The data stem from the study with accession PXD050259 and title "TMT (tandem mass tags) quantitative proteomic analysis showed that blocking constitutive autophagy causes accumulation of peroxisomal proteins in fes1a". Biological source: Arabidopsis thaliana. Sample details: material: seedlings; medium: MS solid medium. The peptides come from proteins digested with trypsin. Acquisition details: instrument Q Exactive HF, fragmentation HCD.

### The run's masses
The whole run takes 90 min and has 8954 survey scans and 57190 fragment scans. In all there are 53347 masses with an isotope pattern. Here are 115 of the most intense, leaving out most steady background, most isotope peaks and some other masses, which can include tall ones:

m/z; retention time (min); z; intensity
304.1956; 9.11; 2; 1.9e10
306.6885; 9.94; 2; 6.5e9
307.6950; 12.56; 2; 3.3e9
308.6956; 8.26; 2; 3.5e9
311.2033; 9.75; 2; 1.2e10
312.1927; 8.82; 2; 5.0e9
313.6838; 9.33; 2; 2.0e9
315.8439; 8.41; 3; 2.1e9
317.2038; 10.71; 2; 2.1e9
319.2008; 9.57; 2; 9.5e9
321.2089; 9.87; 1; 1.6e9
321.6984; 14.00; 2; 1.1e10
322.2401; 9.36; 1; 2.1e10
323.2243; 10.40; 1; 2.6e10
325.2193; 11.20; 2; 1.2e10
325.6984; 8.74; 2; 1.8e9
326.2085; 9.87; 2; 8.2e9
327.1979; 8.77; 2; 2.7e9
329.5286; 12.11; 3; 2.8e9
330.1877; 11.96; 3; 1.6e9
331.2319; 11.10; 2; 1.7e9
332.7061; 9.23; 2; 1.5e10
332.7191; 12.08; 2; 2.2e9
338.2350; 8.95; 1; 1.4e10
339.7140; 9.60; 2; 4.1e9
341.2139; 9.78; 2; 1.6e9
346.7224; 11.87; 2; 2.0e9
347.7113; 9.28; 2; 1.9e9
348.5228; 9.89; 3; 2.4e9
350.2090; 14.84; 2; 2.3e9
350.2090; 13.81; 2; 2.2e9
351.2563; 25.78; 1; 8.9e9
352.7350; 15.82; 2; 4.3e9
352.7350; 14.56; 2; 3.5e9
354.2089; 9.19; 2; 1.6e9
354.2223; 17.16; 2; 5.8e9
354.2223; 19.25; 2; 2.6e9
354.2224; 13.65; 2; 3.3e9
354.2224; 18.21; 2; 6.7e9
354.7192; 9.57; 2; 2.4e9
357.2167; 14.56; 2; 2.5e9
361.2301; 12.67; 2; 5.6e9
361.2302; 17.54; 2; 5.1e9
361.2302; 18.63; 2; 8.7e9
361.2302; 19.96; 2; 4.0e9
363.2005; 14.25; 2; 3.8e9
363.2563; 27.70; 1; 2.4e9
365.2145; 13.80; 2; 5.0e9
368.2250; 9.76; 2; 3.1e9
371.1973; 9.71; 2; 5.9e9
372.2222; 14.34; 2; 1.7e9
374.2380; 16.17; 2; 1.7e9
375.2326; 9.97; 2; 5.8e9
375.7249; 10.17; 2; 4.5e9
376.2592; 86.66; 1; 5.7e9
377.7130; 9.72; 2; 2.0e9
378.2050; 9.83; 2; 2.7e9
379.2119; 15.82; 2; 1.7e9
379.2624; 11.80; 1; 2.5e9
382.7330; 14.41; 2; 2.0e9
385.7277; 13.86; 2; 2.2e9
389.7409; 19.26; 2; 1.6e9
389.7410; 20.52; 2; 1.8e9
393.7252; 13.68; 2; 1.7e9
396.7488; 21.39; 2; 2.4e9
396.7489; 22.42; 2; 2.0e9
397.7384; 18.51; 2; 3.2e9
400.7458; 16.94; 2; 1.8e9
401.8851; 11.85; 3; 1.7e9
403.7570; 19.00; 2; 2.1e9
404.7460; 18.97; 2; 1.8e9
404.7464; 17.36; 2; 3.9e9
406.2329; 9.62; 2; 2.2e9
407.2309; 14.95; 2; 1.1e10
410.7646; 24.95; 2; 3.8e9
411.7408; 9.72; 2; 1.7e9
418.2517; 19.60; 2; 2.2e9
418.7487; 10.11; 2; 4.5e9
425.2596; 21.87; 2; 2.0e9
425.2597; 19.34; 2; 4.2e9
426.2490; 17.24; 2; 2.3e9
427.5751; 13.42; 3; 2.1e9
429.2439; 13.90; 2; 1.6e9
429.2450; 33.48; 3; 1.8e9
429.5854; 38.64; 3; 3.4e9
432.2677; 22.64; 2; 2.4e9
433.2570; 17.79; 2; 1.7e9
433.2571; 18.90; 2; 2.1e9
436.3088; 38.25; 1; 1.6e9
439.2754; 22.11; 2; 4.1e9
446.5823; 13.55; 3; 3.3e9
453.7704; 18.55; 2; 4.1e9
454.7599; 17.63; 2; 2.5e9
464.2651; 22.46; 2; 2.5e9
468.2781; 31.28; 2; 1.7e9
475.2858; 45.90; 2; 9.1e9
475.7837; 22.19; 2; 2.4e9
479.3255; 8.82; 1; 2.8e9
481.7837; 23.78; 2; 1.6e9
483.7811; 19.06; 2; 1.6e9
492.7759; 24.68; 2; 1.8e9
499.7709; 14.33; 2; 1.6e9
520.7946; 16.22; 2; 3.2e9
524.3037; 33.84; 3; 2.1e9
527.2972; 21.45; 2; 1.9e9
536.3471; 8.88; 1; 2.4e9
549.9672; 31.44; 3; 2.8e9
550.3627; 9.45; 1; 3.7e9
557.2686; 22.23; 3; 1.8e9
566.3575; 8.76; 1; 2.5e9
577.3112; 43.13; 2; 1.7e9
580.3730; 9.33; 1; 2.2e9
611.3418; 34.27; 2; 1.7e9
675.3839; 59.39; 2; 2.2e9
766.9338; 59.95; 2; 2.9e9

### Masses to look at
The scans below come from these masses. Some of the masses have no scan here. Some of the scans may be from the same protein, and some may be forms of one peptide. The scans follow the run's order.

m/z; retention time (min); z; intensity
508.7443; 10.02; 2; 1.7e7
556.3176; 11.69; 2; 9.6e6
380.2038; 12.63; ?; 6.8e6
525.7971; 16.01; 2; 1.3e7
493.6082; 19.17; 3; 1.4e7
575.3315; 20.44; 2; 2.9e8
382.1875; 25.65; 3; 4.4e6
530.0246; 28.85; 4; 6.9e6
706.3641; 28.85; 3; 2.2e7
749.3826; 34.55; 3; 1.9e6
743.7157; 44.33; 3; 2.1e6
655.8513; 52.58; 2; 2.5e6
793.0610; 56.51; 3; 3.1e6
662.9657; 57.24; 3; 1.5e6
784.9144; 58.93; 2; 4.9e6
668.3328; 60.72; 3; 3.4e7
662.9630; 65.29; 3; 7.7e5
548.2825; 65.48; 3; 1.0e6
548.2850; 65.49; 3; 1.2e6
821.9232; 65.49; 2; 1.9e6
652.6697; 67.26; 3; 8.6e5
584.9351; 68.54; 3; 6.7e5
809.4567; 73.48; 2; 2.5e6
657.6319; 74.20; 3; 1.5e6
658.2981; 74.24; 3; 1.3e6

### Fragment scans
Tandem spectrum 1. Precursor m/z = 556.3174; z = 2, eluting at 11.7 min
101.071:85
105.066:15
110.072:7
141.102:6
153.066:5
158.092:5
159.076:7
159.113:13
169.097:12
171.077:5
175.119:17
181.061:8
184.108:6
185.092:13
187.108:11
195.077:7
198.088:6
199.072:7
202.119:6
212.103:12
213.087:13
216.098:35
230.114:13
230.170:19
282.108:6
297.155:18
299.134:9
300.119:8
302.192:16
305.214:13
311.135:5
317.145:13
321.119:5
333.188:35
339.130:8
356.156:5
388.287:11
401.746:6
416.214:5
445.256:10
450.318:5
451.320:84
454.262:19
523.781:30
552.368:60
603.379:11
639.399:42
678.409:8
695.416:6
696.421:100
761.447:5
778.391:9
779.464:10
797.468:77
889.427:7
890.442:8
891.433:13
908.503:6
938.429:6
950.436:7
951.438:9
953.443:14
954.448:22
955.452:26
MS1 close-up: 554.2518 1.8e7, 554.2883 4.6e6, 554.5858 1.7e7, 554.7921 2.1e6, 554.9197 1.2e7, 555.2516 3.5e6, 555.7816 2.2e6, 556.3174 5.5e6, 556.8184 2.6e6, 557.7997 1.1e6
Sequences that fit: {"VSQTGSTK[TMTpro]": "99%"}
Ions assigned: 101.07 immonium Q, 159.08 int TG, 159.11 a2, 169.10 b2-18, 187.11 b2, 198.09 int SQ-18, 202.12 int QT-28, 212.10 int QT-18, 216.10 int SQ, 230.11 int QT, 297.16 b3-18, 299.13 int SQT-18, 305.21 tag ion, 317.15 int SQT, 416.21 b4, 451.32 y1, 454.26 y6-18^2+, 552.37 y2, 639.40 y3, 678.41 y4-18, 696.42 y4, 779.46 y5-18, 797.47 y5, 908.50 y6-17

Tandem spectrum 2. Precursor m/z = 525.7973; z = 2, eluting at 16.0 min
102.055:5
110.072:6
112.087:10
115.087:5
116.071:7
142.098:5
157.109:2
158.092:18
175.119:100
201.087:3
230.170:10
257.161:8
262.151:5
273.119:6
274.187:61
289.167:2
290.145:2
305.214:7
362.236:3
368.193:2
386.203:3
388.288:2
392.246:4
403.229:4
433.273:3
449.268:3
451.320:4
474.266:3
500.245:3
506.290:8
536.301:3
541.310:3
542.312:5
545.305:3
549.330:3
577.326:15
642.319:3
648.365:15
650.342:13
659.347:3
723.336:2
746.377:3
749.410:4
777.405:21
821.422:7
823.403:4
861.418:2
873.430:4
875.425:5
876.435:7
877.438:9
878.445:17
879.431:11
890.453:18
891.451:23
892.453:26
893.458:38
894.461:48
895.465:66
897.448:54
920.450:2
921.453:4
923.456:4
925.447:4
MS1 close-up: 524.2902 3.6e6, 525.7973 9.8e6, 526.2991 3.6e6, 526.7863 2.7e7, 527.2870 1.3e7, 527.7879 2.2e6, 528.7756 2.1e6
Sequences that fit: {"[TMTpro]-SNAAEVR": "99%"}
Ions assigned: 102.06 immonium E, 112.09 immonium R-17, 157.11 y1-18, 158.09 y1-17, 175.12 y1, 257.16 y2-17, 274.19 y2, 305.21 tag ion, 386.20 y3-17, 392.25 b1, 403.23 y3, 474.27 y4, 506.29 b2, 545.31 y5, 549.33 a3, 577.33 b3, 642.32 y6-17, 648.37 b4, 659.35 y6, 749.41 a5, 777.41 b5

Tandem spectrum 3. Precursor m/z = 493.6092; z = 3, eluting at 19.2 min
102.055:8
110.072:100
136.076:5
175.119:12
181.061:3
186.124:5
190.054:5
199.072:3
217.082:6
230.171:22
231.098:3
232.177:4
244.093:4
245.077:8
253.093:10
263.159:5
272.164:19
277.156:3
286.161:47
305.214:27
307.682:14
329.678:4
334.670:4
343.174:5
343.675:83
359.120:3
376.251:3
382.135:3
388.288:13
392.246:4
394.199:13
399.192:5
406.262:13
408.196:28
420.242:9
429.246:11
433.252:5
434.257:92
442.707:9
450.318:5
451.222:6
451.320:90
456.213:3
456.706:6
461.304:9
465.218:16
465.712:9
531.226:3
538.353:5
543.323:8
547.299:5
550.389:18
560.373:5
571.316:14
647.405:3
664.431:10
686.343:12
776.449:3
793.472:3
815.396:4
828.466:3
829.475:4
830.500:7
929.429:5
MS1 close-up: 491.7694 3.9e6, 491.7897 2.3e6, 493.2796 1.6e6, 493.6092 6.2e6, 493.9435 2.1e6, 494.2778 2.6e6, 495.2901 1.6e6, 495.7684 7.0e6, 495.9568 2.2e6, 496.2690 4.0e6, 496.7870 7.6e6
Sequences that fit: {"[TMTpro]-EHDENVK[TMTpro]": "99%"}
Ions assigned: 102.06 immonium E, 110.07 immonium H, 217.08 int DE-28, 244.09 int EN, 245.08 int DE, 253.09 int HD, 277.16 b2-18^2+, 286.16 b2^2+, 305.21 tag ion, 334.67 b3-18^2+, 343.68 b3^2+, 359.12 int DEN, 382.14 int HDE, 399.19 b4-18^2+, 406.26 a1, 408.20 b4^2+, 434.26 b1, 451.32 y1, 456.21 b5-18^2+, 456.71 b5-17^2+, 465.22 b5^2+, 543.32 a2, 550.39 y2, 571.32 b2, 647.41 y3-17, 664.43 y3, 686.34 b3, 776.45 y4-17, 793.47 y4, 929.43 b5

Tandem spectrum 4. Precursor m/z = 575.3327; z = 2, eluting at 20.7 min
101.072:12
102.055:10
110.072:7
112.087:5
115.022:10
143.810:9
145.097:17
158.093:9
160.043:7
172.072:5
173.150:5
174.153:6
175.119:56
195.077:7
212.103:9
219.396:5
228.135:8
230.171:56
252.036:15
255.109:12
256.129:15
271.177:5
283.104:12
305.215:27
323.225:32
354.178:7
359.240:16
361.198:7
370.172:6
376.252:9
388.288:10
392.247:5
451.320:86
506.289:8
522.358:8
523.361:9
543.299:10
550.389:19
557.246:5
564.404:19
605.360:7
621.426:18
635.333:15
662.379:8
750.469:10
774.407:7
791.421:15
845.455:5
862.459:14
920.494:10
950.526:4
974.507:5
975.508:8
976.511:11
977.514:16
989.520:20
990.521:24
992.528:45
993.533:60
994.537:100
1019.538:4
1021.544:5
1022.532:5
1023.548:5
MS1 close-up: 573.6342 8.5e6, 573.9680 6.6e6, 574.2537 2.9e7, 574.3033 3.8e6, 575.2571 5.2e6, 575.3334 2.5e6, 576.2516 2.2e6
Sequences that fit: {"[TMTpro]-ATQGEAIR": "90%"}
Ions assigned: 101.07 immonium Q, 102.06 immonium E, 112.09 immonium R-17, 158.09 y1-17, 175.12 y1, 271.18 y2-17, 305.22 tag ion, 359.24 y3, 376.25 b1, 605.36 b3, 662.38 b4, 774.41 y7, 791.42 b5, 862.46 b6

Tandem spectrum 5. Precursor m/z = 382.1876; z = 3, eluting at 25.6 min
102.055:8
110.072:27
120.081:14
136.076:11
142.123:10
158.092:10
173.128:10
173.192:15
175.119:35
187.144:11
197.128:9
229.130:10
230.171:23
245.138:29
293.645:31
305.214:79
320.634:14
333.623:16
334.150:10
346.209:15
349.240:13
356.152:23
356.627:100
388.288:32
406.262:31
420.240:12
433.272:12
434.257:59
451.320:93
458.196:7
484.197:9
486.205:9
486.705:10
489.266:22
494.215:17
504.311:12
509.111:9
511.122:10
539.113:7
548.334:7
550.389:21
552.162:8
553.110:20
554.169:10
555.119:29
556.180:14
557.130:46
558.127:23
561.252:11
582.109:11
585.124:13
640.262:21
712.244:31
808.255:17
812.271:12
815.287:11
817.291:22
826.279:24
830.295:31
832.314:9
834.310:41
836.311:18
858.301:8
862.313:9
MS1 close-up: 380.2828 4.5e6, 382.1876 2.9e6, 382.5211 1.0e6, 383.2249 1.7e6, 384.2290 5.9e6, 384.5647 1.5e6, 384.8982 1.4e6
Sequences that fit: unidentified

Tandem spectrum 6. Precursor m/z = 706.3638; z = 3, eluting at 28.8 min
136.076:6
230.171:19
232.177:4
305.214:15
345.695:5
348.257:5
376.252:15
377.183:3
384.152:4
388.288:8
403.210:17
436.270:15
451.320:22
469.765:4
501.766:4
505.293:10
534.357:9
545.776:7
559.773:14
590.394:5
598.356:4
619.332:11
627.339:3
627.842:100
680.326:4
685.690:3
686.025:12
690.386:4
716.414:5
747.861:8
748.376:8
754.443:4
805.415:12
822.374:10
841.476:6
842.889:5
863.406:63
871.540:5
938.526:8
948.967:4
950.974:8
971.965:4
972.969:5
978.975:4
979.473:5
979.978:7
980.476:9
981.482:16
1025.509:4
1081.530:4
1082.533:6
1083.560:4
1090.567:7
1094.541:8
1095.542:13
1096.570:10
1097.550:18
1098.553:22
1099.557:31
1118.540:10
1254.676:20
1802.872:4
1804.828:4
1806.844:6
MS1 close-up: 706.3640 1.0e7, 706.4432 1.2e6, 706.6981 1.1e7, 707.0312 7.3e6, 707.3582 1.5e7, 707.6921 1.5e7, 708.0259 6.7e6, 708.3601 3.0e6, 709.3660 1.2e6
Sequences that fit: {"[TMTpro]-AENEDPGNDTYRK[TMTpro]": "99%"}
Ions assigned: 136.08 immonium Y, 305.21 tag ion, 348.26 a1, 376.25 b1, 384.15 int DPGN, 436.27 y4^2+, 451.32 y1, 505.29 b2, 590.39 y2-17, 619.33 b3, 627.84 y8^2+, 748.38 b4, 863.41 b5, 871.54 y4, 1254.68 y8

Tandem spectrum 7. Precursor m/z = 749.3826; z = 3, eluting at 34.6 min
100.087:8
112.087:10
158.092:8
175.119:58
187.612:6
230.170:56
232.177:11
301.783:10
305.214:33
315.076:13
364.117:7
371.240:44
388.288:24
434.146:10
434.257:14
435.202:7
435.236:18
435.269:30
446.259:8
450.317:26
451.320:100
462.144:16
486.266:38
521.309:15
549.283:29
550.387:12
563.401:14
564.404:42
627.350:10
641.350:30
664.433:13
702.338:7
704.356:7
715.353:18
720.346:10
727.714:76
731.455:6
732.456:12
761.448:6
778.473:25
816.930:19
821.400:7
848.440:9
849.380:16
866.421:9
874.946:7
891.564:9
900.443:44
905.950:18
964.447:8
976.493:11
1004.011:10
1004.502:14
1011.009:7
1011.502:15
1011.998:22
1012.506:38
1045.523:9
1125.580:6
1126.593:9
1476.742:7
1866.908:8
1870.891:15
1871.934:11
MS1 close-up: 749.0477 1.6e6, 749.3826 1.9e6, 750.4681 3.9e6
Sequences that fit: {"[TMTpro]-EDGNEK[TMTpro]PTTDDLM[Oxidation]R as its M+1 isotope": "99%"}
Ions assigned: 112.09 immonium R-17, 158.09 y1-17, 175.12 y1, 305.21 tag ion, 371.24 y3-64, 434.26 b1, 435.24 y3, 486.27 y4-64, 549.28 b2, 641.35 b6^2+, 702.34 b4-18, 720.35 b4, 727.71 precursor-64^3+, 821.40 a5, 848.44 b10^2+, 849.38 b5, 900.44 y8-64, 905.95 b11^2+, 964.45 y8

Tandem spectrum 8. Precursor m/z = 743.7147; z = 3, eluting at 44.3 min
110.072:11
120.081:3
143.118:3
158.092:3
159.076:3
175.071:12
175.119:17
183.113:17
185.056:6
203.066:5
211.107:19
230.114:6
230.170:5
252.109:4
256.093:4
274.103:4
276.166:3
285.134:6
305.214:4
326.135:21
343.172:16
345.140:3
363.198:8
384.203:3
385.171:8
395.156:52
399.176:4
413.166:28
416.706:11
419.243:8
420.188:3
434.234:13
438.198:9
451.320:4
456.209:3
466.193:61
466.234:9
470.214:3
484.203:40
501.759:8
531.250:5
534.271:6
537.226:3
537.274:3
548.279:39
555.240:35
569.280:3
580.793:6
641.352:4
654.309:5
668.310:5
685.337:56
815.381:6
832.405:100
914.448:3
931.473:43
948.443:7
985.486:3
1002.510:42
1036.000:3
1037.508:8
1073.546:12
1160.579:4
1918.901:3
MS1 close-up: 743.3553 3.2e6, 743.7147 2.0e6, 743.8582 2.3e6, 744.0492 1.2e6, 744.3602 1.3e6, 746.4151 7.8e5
Sequences that fit: {"[TMTpro]-EDGNEK[TMTpro]PTTDDLMR": "90%"}
Ions assigned: 158.09 y1-17, 175.12 y1, 305.21 tag ion, 419.24 y3, 534.27 y4, 641.35 b6^2+, 948.44 y8

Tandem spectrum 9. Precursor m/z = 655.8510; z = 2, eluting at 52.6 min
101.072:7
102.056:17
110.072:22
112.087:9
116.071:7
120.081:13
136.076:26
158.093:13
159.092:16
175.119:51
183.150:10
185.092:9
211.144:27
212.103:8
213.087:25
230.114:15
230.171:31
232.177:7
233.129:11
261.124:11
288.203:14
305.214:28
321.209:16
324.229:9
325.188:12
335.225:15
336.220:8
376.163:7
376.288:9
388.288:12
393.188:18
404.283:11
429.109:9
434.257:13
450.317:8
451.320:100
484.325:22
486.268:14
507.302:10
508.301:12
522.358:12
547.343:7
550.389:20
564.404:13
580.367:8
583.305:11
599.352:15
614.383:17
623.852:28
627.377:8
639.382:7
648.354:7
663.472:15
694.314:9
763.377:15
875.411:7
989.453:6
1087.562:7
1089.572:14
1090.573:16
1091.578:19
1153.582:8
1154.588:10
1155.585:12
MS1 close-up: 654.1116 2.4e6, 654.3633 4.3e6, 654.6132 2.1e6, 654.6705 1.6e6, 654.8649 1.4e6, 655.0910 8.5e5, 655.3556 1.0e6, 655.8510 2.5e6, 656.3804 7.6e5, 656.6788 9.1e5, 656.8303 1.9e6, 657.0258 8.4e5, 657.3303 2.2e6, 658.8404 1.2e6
Sequences that fit: {"[TMTpro]-EVDDLM[Oxidation]IR": "90%"}
Ions assigned: 102.06 immonium E, 112.09 immonium R-17, 158.09 y1-17, 175.12 y1, 288.20 y2, 305.21 tag ion, 434.26 b1, 484.33 y4-64, 599.35 y5-64, 623.85 precursor-64^2+, 648.35 b3, 763.38 b4

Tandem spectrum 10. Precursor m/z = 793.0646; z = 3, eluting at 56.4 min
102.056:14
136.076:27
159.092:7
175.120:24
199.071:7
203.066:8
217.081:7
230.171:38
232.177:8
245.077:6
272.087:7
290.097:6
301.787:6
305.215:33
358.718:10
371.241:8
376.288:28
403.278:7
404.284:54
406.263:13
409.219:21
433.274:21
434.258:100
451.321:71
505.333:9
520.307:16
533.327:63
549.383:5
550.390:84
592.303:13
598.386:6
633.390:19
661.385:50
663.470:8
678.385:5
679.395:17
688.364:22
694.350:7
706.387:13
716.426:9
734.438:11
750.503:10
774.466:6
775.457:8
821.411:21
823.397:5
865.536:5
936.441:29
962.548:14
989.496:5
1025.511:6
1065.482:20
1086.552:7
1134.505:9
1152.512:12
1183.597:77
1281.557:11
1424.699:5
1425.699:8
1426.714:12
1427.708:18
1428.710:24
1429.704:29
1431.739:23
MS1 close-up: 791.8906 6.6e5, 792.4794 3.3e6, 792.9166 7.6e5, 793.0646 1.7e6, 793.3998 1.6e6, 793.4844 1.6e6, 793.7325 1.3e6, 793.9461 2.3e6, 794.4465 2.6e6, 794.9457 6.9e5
Sequences that fit: {"[TMTpro]-QSWDDESEGSSDSIVK[TMTpro]": "90%"}
Ions assigned: 102.06 immonium E, 159.09 immonium W, 272.09 int SSD-18, 290.10 int SSD, 305.22 tag ion, 433.27 b1, 451.32 y1, 520.31 b2, 550.39 y2, 663.47 y3, 678.39 a3, 706.39 b3, 750.50 y4, 821.41 b4, 865.54 y5, 936.44 b5, 1065.48 b6, 1134.51 b7-18, 1152.51 b7, 1281.56 b8, 1424.70 y11-17, 1425.70 y11-17 13C, 1426.71 y11-17 13C2, 1427.71 y11-17 13C3

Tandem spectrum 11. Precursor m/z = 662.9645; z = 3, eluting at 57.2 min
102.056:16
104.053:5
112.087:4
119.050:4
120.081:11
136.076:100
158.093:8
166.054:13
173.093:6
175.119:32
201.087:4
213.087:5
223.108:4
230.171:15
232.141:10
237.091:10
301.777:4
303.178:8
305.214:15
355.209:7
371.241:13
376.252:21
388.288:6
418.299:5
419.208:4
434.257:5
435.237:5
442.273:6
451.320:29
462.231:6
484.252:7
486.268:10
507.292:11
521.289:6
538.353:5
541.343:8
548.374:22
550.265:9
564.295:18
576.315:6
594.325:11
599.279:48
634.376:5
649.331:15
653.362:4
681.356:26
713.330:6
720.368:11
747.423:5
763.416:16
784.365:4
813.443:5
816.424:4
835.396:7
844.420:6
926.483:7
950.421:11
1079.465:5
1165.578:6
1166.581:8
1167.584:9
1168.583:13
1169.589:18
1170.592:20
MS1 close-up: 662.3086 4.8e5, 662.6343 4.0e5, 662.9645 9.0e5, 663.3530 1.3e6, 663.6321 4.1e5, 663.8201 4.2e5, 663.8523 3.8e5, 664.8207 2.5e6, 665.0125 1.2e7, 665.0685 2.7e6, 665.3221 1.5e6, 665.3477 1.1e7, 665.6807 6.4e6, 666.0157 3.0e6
Sequences that fit: {"[TMTpro]-AMSSYEDDAYDIM[Oxidation]R": "99%"}
Ions assigned: 102.06 immonium E, 104.05 immonium M, 112.09 immonium R-17, 136.08 immonium Y, 158.09 y1-17, 175.12 y1, 305.21 tag ion, 371.24 y3-64, 376.25 b1, 435.24 y3, 486.27 y4-64, 507.29 b2, 550.27 y4, 576.32 b3-18, 594.33 b3, 649.33 y5-64, 653.36 a4, 681.36 b4, 713.33 y5, 720.37 y6-64, 784.37 y6, 816.42 a5, 835.40 y7-64, 844.42 b5, 950.42 y8-64, 1079.47 y9-64

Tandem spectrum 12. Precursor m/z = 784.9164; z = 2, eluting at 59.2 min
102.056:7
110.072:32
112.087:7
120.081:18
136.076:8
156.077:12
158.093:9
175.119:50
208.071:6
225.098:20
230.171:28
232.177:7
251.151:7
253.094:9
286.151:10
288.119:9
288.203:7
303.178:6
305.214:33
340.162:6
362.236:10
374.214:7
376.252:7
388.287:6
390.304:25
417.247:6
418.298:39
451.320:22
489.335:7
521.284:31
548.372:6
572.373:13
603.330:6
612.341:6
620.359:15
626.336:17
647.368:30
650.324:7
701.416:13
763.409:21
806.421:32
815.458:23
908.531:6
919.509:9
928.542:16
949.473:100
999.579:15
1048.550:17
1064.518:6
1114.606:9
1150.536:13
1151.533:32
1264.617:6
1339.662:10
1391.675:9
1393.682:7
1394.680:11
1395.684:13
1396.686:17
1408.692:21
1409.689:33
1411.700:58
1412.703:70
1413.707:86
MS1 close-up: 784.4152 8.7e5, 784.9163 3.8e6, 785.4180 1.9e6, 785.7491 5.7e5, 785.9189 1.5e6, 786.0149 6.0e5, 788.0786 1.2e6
Sequences that fit: {"[TMTpro]-ISDGEIEFAQR": "99%"}
Ions assigned: 102.06 immonium E, 112.09 immonium R-17, 120.08 immonium F, 158.09 y1-17, 175.12 y1, 286.15 y2-17, 303.18 y2, 305.21 tag ion, 374.21 y3, 390.30 a1, 418.30 b1, 521.28 y4, 620.36 b3, 650.32 y5, 763.41 y6, 806.42 b5, 919.51 b6, 949.47 y8, 1048.55 b7, 1151.53 y10

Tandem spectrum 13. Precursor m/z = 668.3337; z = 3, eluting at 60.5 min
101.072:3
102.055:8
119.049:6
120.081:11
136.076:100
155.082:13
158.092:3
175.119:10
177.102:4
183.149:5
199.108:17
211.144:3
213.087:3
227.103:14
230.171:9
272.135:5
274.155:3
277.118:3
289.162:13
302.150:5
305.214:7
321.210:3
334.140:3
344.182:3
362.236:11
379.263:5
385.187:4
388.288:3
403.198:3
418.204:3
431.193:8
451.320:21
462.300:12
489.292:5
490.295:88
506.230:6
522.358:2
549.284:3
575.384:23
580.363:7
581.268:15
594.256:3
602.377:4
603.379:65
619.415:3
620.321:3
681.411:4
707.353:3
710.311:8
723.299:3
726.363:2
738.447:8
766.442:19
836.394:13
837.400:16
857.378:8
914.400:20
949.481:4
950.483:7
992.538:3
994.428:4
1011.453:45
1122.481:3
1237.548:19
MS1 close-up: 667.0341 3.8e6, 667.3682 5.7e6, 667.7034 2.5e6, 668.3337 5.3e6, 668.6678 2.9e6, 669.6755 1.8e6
Sequences that fit: {"[TMTpro]-GQIYPEPGFEYENR": "99%"}
Ions assigned: 101.07 immonium Q, 102.06 immonium E, 120.08 immonium F, 136.08 immonium Y, 155.08 int PG, 158.09 y1-17, 175.12 y1, 199.11 int PE-28, 227.10 int PE, 272.14 y2-17, 277.12 int FE, 289.16 y2, 302.15 int PGF, 305.21 tag ion, 334.14 int GFE, 362.24 b1, 418.20 y3, 431.19 int EPGF, 462.30 a2, 490.30 b2, 506.23 y8^2+, 575.38 a3, 581.27 y4, 594.26 int PGFEY, 603.38 b3, 710.31 y5, 723.30 int PGFEYE, 738.45 a4, 766.44 b4, 857.38 y6, 914.40 y7, 992.54 b6, 994.43 y8-17, 1011.45 y8, 1122.48 y9-18, 1237.55 y10
Probably mixed in: [TMTpro]-EDASEIIQQTEK[TMTpro] (3+), giving 451.32 y1, 549.28 b2, 580.36 y2, 620.32 b3, 681.41 y3, 707.35 b4, 836.39 b5, 949.48 b6

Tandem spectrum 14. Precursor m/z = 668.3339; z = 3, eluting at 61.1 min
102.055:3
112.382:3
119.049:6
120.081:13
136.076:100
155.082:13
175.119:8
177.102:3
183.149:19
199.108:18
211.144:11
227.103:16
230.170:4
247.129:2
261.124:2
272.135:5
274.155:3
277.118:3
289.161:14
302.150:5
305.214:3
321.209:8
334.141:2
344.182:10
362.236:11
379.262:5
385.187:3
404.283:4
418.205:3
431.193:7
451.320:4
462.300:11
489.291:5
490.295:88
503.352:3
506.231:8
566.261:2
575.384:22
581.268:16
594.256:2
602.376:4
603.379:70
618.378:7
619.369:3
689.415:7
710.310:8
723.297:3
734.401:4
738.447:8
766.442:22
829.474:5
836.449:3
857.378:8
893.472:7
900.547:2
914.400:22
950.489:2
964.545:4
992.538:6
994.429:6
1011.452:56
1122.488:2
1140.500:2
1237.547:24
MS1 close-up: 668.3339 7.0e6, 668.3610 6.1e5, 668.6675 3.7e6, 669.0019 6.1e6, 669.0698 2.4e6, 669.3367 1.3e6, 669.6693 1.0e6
The same precursor as scan 13. The peaks in common include scan 13's y3, y4, y5, y6, y7, y8, y8^2+ and y10.
Sequences that fit: {"[TMTpro]-GQIYPEPGFEYENR": "99%"}
Ions assigned: 102.06 immonium E, 120.08 immonium F, 136.08 immonium Y, 155.08 int PG, 175.12 y1, 199.11 int PE-28, 227.10 int PE, 261.12 int YP, 272.14 y2-17, 277.12 int FE, 289.16 y2, 302.15 int PGF, 305.21 tag ion, 334.14 int GFE, 362.24 b1, 418.21 y3, 431.19 int EPGF, 462.30 a2, 490.30 b2, 506.23 y8^2+, 575.38 a3, 581.27 y4, 594.26 int PGFEY, 603.38 b3, 710.31 y5, 723.30 int PGFEYE, 738.45 a4, 766.44 b4, 857.38 y6, 914.40 y7, 964.55 a6, 992.54 b6, 994.43 y8-17, 1011.45 y8, 1122.49 y9-18, 1140.50 y9, 1237.55 y10

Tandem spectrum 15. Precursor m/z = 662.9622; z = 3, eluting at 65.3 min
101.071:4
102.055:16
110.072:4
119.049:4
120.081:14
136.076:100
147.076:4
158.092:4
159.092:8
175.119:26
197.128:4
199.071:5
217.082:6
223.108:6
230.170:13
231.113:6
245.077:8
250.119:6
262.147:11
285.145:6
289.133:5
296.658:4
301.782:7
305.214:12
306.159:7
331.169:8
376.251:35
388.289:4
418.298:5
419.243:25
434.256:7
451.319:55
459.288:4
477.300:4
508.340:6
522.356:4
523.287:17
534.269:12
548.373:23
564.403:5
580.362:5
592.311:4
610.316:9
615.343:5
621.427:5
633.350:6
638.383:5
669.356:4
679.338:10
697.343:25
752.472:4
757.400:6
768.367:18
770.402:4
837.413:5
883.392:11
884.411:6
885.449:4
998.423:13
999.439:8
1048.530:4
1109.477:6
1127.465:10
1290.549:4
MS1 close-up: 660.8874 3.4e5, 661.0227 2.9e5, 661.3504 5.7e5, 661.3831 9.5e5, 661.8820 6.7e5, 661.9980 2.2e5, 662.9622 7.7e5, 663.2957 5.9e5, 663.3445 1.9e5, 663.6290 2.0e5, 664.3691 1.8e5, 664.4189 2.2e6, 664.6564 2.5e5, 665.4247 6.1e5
Sequences that fit: {"[TMTpro]-AM[Oxidation]SSYEDDAYDIMR": "99%"}
Ions assigned: 102.06 immonium E, 136.08 immonium Y, 158.09 y1-17, 175.12 y1, 217.08 int ED-28, 245.08 int ED, 289.13 y2-17, 305.21 tag ion, 306.16 y2, 376.25 b1, 419.24 y3, 459.29 b2-64, 523.29 b2, 534.27 y4, 592.31 b3-18, 610.32 b3, 633.35 b4-64, 669.36 a4, 679.34 b4-18, 697.34 b4, 768.37 y6, 883.39 y7, 998.42 y8, 1127.47 y9, 1290.55 b9

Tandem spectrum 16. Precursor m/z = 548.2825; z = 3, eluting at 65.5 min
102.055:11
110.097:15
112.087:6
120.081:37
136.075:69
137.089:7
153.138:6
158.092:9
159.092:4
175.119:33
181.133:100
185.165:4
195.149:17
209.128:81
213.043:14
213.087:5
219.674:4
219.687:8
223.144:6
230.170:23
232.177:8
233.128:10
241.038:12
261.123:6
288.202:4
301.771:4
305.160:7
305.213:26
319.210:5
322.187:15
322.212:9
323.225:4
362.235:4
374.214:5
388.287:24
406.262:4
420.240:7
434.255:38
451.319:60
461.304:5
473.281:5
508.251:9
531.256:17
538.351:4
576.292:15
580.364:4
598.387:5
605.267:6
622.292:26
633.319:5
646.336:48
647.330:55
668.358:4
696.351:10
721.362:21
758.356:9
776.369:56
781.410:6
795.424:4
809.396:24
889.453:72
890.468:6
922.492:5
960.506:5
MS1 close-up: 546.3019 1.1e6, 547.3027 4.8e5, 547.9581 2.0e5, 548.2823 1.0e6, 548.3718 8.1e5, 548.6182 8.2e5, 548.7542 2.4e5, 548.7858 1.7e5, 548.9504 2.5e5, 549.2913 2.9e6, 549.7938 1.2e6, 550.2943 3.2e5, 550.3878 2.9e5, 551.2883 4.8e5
Sequences that fit: {"[TMTpro]-EPDYLVNGEFR": "99%"}
Ions assigned: 102.06 immonium E, 112.09 immonium R-17, 120.08 immonium F, 136.08 immonium Y, 158.09 y1-17, 175.12 y1, 305.16 y2-17, 305.21 tag ion, 322.19 y2, 406.26 a1, 434.26 b1, 508.25 y4, 605.27 y5-17, 622.29 y5, 646.34 b3, 721.36 y6, 809.40 b4

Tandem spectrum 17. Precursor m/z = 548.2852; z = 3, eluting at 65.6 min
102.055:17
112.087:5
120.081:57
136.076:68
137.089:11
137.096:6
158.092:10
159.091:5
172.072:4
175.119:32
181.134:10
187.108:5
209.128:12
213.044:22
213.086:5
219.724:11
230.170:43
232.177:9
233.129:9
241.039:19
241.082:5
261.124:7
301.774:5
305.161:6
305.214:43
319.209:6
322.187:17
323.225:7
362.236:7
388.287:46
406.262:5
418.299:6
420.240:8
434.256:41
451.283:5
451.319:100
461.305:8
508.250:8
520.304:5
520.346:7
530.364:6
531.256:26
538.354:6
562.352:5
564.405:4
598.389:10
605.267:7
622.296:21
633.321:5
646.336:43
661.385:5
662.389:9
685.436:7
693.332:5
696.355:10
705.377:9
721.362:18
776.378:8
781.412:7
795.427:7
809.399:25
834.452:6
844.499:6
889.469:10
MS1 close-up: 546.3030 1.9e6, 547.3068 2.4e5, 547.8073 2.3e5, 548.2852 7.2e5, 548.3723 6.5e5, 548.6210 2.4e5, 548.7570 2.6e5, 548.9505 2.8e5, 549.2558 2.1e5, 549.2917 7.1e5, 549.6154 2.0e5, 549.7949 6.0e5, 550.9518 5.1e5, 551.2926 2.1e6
The same precursor as scan 16 and at about the same time. Recurring here: scan 16's b1, b3, b4, y1, y2, y4, y5 and y6.
Sequences that fit: {"[TMTpro]-EPDYLVNGEFR": "99%"}
Ions assigned: 102.06 immonium E, 112.09 immonium R-17, 120.08 immonium F, 136.08 immonium Y, 158.09 y1-17, 175.12 y1, 305.16 y2-17, 305.21 tag ion, 322.19 y2, 406.26 a1, 434.26 b1, 508.25 y4, 605.27 y5-17, 622.30 y5, 646.34 b3, 721.36 y6, 809.40 b4, 834.45 y7

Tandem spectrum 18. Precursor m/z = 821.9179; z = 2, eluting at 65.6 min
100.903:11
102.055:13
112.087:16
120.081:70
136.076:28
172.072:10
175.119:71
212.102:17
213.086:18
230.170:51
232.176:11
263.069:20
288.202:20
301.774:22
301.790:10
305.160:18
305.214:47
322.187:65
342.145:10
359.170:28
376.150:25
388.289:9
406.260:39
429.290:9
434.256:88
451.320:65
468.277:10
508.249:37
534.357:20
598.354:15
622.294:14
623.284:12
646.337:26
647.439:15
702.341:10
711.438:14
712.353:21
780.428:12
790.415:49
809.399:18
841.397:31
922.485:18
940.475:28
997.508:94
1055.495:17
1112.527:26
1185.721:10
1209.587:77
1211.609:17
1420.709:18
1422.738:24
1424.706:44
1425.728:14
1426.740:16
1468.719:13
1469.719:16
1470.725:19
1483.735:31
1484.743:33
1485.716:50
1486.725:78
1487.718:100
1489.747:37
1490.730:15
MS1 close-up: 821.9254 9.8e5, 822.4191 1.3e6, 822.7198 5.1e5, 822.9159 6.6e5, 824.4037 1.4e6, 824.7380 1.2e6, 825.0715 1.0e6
Same neutral mass as scan 16, in a different charge state and at about the same time. Shared peaks include that scan's b1, b3, b4, y1, y2, y4 and y5.
Sequences that fit: {"[TMTpro]-EPDYLVNGEFR": "90%"}
Ions assigned: 102.06 immonium E, 112.09 immonium R-17, 120.08 immonium F, 136.08 immonium Y, 175.12 y1, 305.16 y2-17, 305.21 tag ion, 322.19 y2, 376.15 int PDY, 406.26 a1, 434.26 b1, 508.25 y4, 622.29 y5, 646.34 b3, 702.34 int PDYLVN, 809.40 b4, 922.49 b5, 997.51 y8, 1112.53 y9, 1209.59 y10, 1468.72 b10, 1469.72 b10 13C, 1470.73 b10 13C2

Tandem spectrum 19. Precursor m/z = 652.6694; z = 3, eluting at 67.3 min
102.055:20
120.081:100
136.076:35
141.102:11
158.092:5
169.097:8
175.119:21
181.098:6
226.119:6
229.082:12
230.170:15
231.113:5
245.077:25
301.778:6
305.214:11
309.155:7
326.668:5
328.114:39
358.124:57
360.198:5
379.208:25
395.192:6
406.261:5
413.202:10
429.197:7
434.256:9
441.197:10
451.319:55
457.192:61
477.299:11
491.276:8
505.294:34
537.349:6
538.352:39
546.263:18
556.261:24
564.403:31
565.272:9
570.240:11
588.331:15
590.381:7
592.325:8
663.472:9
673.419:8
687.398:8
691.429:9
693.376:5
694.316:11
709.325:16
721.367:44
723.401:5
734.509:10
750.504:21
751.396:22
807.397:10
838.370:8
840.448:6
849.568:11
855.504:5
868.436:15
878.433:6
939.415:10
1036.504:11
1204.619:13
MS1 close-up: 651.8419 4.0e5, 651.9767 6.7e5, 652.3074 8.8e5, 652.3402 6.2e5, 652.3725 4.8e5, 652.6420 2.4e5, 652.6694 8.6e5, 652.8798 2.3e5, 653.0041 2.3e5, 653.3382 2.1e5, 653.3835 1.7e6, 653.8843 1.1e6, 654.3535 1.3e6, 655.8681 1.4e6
Sequences that fit: {"[TMTpro]-EAM[Oxidation]VPAGTALEADFGR as its M+1 isotope": "99%"}
Ions assigned: 102.06 immonium E, 120.08 immonium F, 158.09 y1-17, 175.12 y1, 226.12 int PAG, 305.21 tag ion, 379.21 y3, 406.26 a1, 429.20 int LEAD, 434.26 b1, 477.30 a2, 505.29 b2, 565.27 y5, 588.33 b3-64, 687.40 b4-64, 694.32 y6, 723.40 a4, 751.40 b4, 807.40 y7, 878.43 y8, 1036.50 y10

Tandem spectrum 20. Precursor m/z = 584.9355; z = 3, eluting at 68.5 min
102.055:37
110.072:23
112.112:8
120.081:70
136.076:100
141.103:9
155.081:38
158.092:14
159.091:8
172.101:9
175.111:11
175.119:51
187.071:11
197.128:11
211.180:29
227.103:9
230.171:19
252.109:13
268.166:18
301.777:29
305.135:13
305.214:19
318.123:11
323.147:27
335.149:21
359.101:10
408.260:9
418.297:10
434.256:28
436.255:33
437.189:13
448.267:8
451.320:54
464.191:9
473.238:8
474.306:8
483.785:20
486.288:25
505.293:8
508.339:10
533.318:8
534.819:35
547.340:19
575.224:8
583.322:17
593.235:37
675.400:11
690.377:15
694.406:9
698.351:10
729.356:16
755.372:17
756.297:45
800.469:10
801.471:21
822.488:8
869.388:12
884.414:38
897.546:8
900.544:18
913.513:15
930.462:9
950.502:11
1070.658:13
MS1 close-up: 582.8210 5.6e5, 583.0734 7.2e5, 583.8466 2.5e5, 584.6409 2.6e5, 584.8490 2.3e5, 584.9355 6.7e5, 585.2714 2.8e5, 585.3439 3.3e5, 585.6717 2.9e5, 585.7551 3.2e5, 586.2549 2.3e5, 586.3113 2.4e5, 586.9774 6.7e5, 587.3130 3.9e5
Sequences that fit: {"[TMTpro]-MFN[Deamidated]GELYEEC[Carbamidomethyl]R": "99%"}
Ions assigned: 102.06 immonium E, 120.08 immonium F, 136.08 immonium Y, 158.09 y1-17, 175.12 y1, 305.21 tag ion, 318.12 y2-17, 335.15 y2, 408.26 a1, 436.26 b1, 464.19 y3, 575.22 y4-18, 583.32 b2, 593.24 y4, 698.35 b3, 755.37 b4, 756.30 y5, 869.39 y6, 884.41 b5

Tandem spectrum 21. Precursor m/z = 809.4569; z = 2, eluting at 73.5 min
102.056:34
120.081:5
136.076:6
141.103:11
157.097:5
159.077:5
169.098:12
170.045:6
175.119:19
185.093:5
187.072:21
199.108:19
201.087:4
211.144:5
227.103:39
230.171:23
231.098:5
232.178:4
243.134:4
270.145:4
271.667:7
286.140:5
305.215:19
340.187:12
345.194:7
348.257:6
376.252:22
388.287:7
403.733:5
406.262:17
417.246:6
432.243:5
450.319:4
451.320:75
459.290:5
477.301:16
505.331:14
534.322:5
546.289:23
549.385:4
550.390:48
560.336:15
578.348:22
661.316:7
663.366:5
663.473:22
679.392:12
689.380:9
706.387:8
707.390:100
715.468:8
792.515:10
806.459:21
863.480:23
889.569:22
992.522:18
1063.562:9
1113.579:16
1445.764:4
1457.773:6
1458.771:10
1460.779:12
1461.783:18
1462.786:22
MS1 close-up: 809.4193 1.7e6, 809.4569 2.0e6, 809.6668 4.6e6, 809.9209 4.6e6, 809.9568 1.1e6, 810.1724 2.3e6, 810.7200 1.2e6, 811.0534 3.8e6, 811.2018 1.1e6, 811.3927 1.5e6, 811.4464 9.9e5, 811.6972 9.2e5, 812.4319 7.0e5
Sequences that fit: {"[TMTpro]-TVPLIEDEIER": "90%"}
Ions assigned: 102.06 immonium E, 175.12 y1, 305.22 tag ion, 406.26 b1, 417.25 y3, 505.33 b2, 546.29 y4, 661.32 y5, 715.47 b4, 1113.58 y9

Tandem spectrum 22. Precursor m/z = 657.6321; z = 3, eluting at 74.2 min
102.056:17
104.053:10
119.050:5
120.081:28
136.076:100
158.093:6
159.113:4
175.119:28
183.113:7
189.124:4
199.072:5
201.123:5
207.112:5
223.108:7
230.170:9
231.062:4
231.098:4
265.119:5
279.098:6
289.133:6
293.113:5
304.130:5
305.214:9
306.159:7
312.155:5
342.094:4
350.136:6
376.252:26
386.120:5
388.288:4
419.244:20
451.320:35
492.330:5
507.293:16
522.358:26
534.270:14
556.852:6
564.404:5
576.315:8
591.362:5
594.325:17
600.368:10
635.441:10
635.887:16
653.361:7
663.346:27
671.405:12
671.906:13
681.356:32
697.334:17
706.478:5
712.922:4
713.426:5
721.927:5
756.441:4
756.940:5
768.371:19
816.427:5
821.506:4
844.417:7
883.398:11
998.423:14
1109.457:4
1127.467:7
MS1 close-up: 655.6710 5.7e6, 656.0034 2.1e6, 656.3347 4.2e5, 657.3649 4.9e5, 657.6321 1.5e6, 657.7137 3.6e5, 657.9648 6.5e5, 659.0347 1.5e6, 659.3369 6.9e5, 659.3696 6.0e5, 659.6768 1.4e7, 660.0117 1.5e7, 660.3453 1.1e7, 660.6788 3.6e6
Against scan 15, this peptide measures about 15.99 Da lighter. The peaks in common include scan 15's y1, y2, y3, y4, y6, y7, y8 and y9. Moved by the same mass: scan 15's b2 to 507.29, b3 to 594.33, b4 to 681.36.
Sequences that fit: {"[TMTpro]-AMSSYEDDAYDIMR": "99%"}
Ions assigned: 102.06 immonium E, 104.05 immonium M, 136.08 immonium Y, 158.09 y1-17, 175.12 y1, 231.06 int DD, 265.12 int YE-28, 279.10 int YD, 289.13 y2-17, 293.11 int YE, 305.21 tag ion, 306.16 y2, 350.14 int DAY, 376.25 b1, 419.24 y3, 507.29 b2, 534.27 y4, 576.32 b3-18, 594.33 b3, 653.36 a4, 663.35 b4-18, 681.36 b4, 697.33 y5, 768.37 y6, 816.43 a5, 844.42 b5, 883.40 y7, 998.42 y8, 1109.46 y9-18, 1127.47 y9

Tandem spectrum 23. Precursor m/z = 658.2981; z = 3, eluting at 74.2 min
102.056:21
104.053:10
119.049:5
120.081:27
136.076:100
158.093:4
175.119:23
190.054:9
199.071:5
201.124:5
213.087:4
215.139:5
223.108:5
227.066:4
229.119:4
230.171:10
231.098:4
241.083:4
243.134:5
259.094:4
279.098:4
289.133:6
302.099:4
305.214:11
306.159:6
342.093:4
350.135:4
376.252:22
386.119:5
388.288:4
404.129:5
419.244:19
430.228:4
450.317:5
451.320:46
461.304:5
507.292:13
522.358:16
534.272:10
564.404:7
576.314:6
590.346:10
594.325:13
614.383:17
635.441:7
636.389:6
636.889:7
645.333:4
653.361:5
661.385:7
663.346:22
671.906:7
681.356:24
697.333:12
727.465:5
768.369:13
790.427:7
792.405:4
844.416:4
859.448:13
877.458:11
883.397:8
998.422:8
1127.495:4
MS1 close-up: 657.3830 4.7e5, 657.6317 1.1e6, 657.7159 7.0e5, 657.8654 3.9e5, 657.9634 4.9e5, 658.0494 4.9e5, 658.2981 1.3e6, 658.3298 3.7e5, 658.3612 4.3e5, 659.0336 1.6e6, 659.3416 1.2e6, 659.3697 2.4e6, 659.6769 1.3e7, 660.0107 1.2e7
Sequences that fit: {"[TMTpro]-AMSSYEDDAYDIMR as its M+2 isotope": "99%"}
Ions assigned: 102.06 immonium E, 104.05 immonium M, 136.08 immonium Y, 158.09 y1-17, 175.12 y1, 201.12 int DI-28, 229.12 int DI, 279.10 int YD, 289.13 y2-17, 302.10 int DDA, 305.21 tag ion, 306.16 y2, 350.14 int DAY, 376.25 b1, 419.24 y3, 507.29 b2, 534.27 y4, 576.31 b3-18, 594.33 b3, 653.36 a4, 663.35 b4-18, 681.36 b4, 697.33 y5, 768.37 y6, 844.42 b5, 883.40 y7, 998.42 y8

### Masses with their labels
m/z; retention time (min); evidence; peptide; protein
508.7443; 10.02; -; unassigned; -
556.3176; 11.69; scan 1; VSQTGSTK[TMTpro]; STT3B
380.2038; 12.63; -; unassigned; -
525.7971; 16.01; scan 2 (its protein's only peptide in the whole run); [TMTpro]-SNAAEVR; Defective in cullin neddylation protein (Q9LTV9) (rests on one peptide)
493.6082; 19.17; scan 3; [TMTpro]-EHDENVK[TMTpro]; DIM
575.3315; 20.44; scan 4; [TMTpro]-ATQGEAIR; DIM
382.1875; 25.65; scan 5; unassigned; -
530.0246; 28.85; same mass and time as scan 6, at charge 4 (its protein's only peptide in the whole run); [TMTpro]-AENEDPGNDTYRK[TMTpro]; TOM20-2 (rests on one peptide)
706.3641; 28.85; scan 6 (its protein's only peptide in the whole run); [TMTpro]-AENEDPGNDTYRK[TMTpro]; TOM20-2 (rests on one peptide)
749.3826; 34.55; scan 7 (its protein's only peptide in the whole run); [TMTpro]-EDGNEK[TMTpro]PTTDDLM[Oxidation]R as its M+1 isotope; isocitrate dehydrogenase (NADP(+)) (A0A7G2E0U0) (rests on one peptide)
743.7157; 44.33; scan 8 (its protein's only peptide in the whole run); [TMTpro]-EDGNEK[TMTpro]PTTDDLMR; isocitrate dehydrogenase (NADP(+)) (A0A7G2E0U0) (rests on one peptide)
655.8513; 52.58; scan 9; [TMTpro]-EVDDLM[Oxidation]IR; CRAL-TRIO domain-containing protein (A0A178W2W3)
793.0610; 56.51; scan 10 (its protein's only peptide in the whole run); [TMTpro]-QSWDDESEGSSDSIVK[TMTpro]; Transmembrane protein (F4JLQ2) (rests on one peptide)
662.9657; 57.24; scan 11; [TMTpro]-AMSSYEDDAYDIM[Oxidation]R; STT3B
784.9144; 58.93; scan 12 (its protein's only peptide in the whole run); [TMTpro]-ISDGEIEFAQR; Uncharacterized protein At2g03780 (Q9ZPQ4) (rests on one peptide)
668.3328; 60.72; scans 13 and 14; [TMTpro]-GQIYPEPGFEYENR; DIM
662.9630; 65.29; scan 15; [TMTpro]-AM[Oxidation]SSYEDDAYDIMR; STT3B
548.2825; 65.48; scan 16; [TMTpro]-EPDYLVNGEFR; STT3B
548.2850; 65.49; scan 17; [TMTpro]-EPDYLVNGEFR; STT3B
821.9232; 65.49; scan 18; [TMTpro]-EPDYLVNGEFR; STT3B
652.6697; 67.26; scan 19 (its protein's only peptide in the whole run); [TMTpro]-EAM[Oxidation]VPAGTALEADFGR as its M+1 isotope; Transmembrane protein (F4JLQ2) (rests on one peptide)
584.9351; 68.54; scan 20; [TMTpro]-MFN[Deamidated]GELYEEC[Carbamidomethyl]R; DIM
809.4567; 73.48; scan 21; [TMTpro]-TVPLIEDEIER; CRAL-TRIO domain-containing protein (A0A178W2W3)
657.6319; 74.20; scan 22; [TMTpro]-AMSSYEDDAYDIMR; STT3B
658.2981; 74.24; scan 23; [TMTpro]-AMSSYEDDAYDIMR as its M+2 isotope; STT3B

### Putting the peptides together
- Scans 1, 11, 15, 16, 17, 18, 22 and 23: 3 peptides of Dolichyl-diphosphooligosaccharide--protein glycosyltransferase subunit STT3B (STT3B, Q9FX21). These scans cover residues 463-470, 595-608 and 649-659 of its 735 residues.
- Scans 3, 4, 13, 14 and 20: 4 peptides of Delta(24)-sterol reductase (DIM, Q39085). These scans cover residues 62-68, 376-383, 432-445 and 509-519 of its 561 residues.
- Scans 9 and 21: 2 peptides of CRAL-TRIO domain-containing protein (At1g01630, A0A178W2W3). These scans cover residues 18-28 and 47-54 of its 255 residues.
- Scans 10 and 19: 2 peptides of Transmembrane protein (DL4130C, F4JLQ2). These scans cover residues 152-167 and 480-495 of its 820 residues.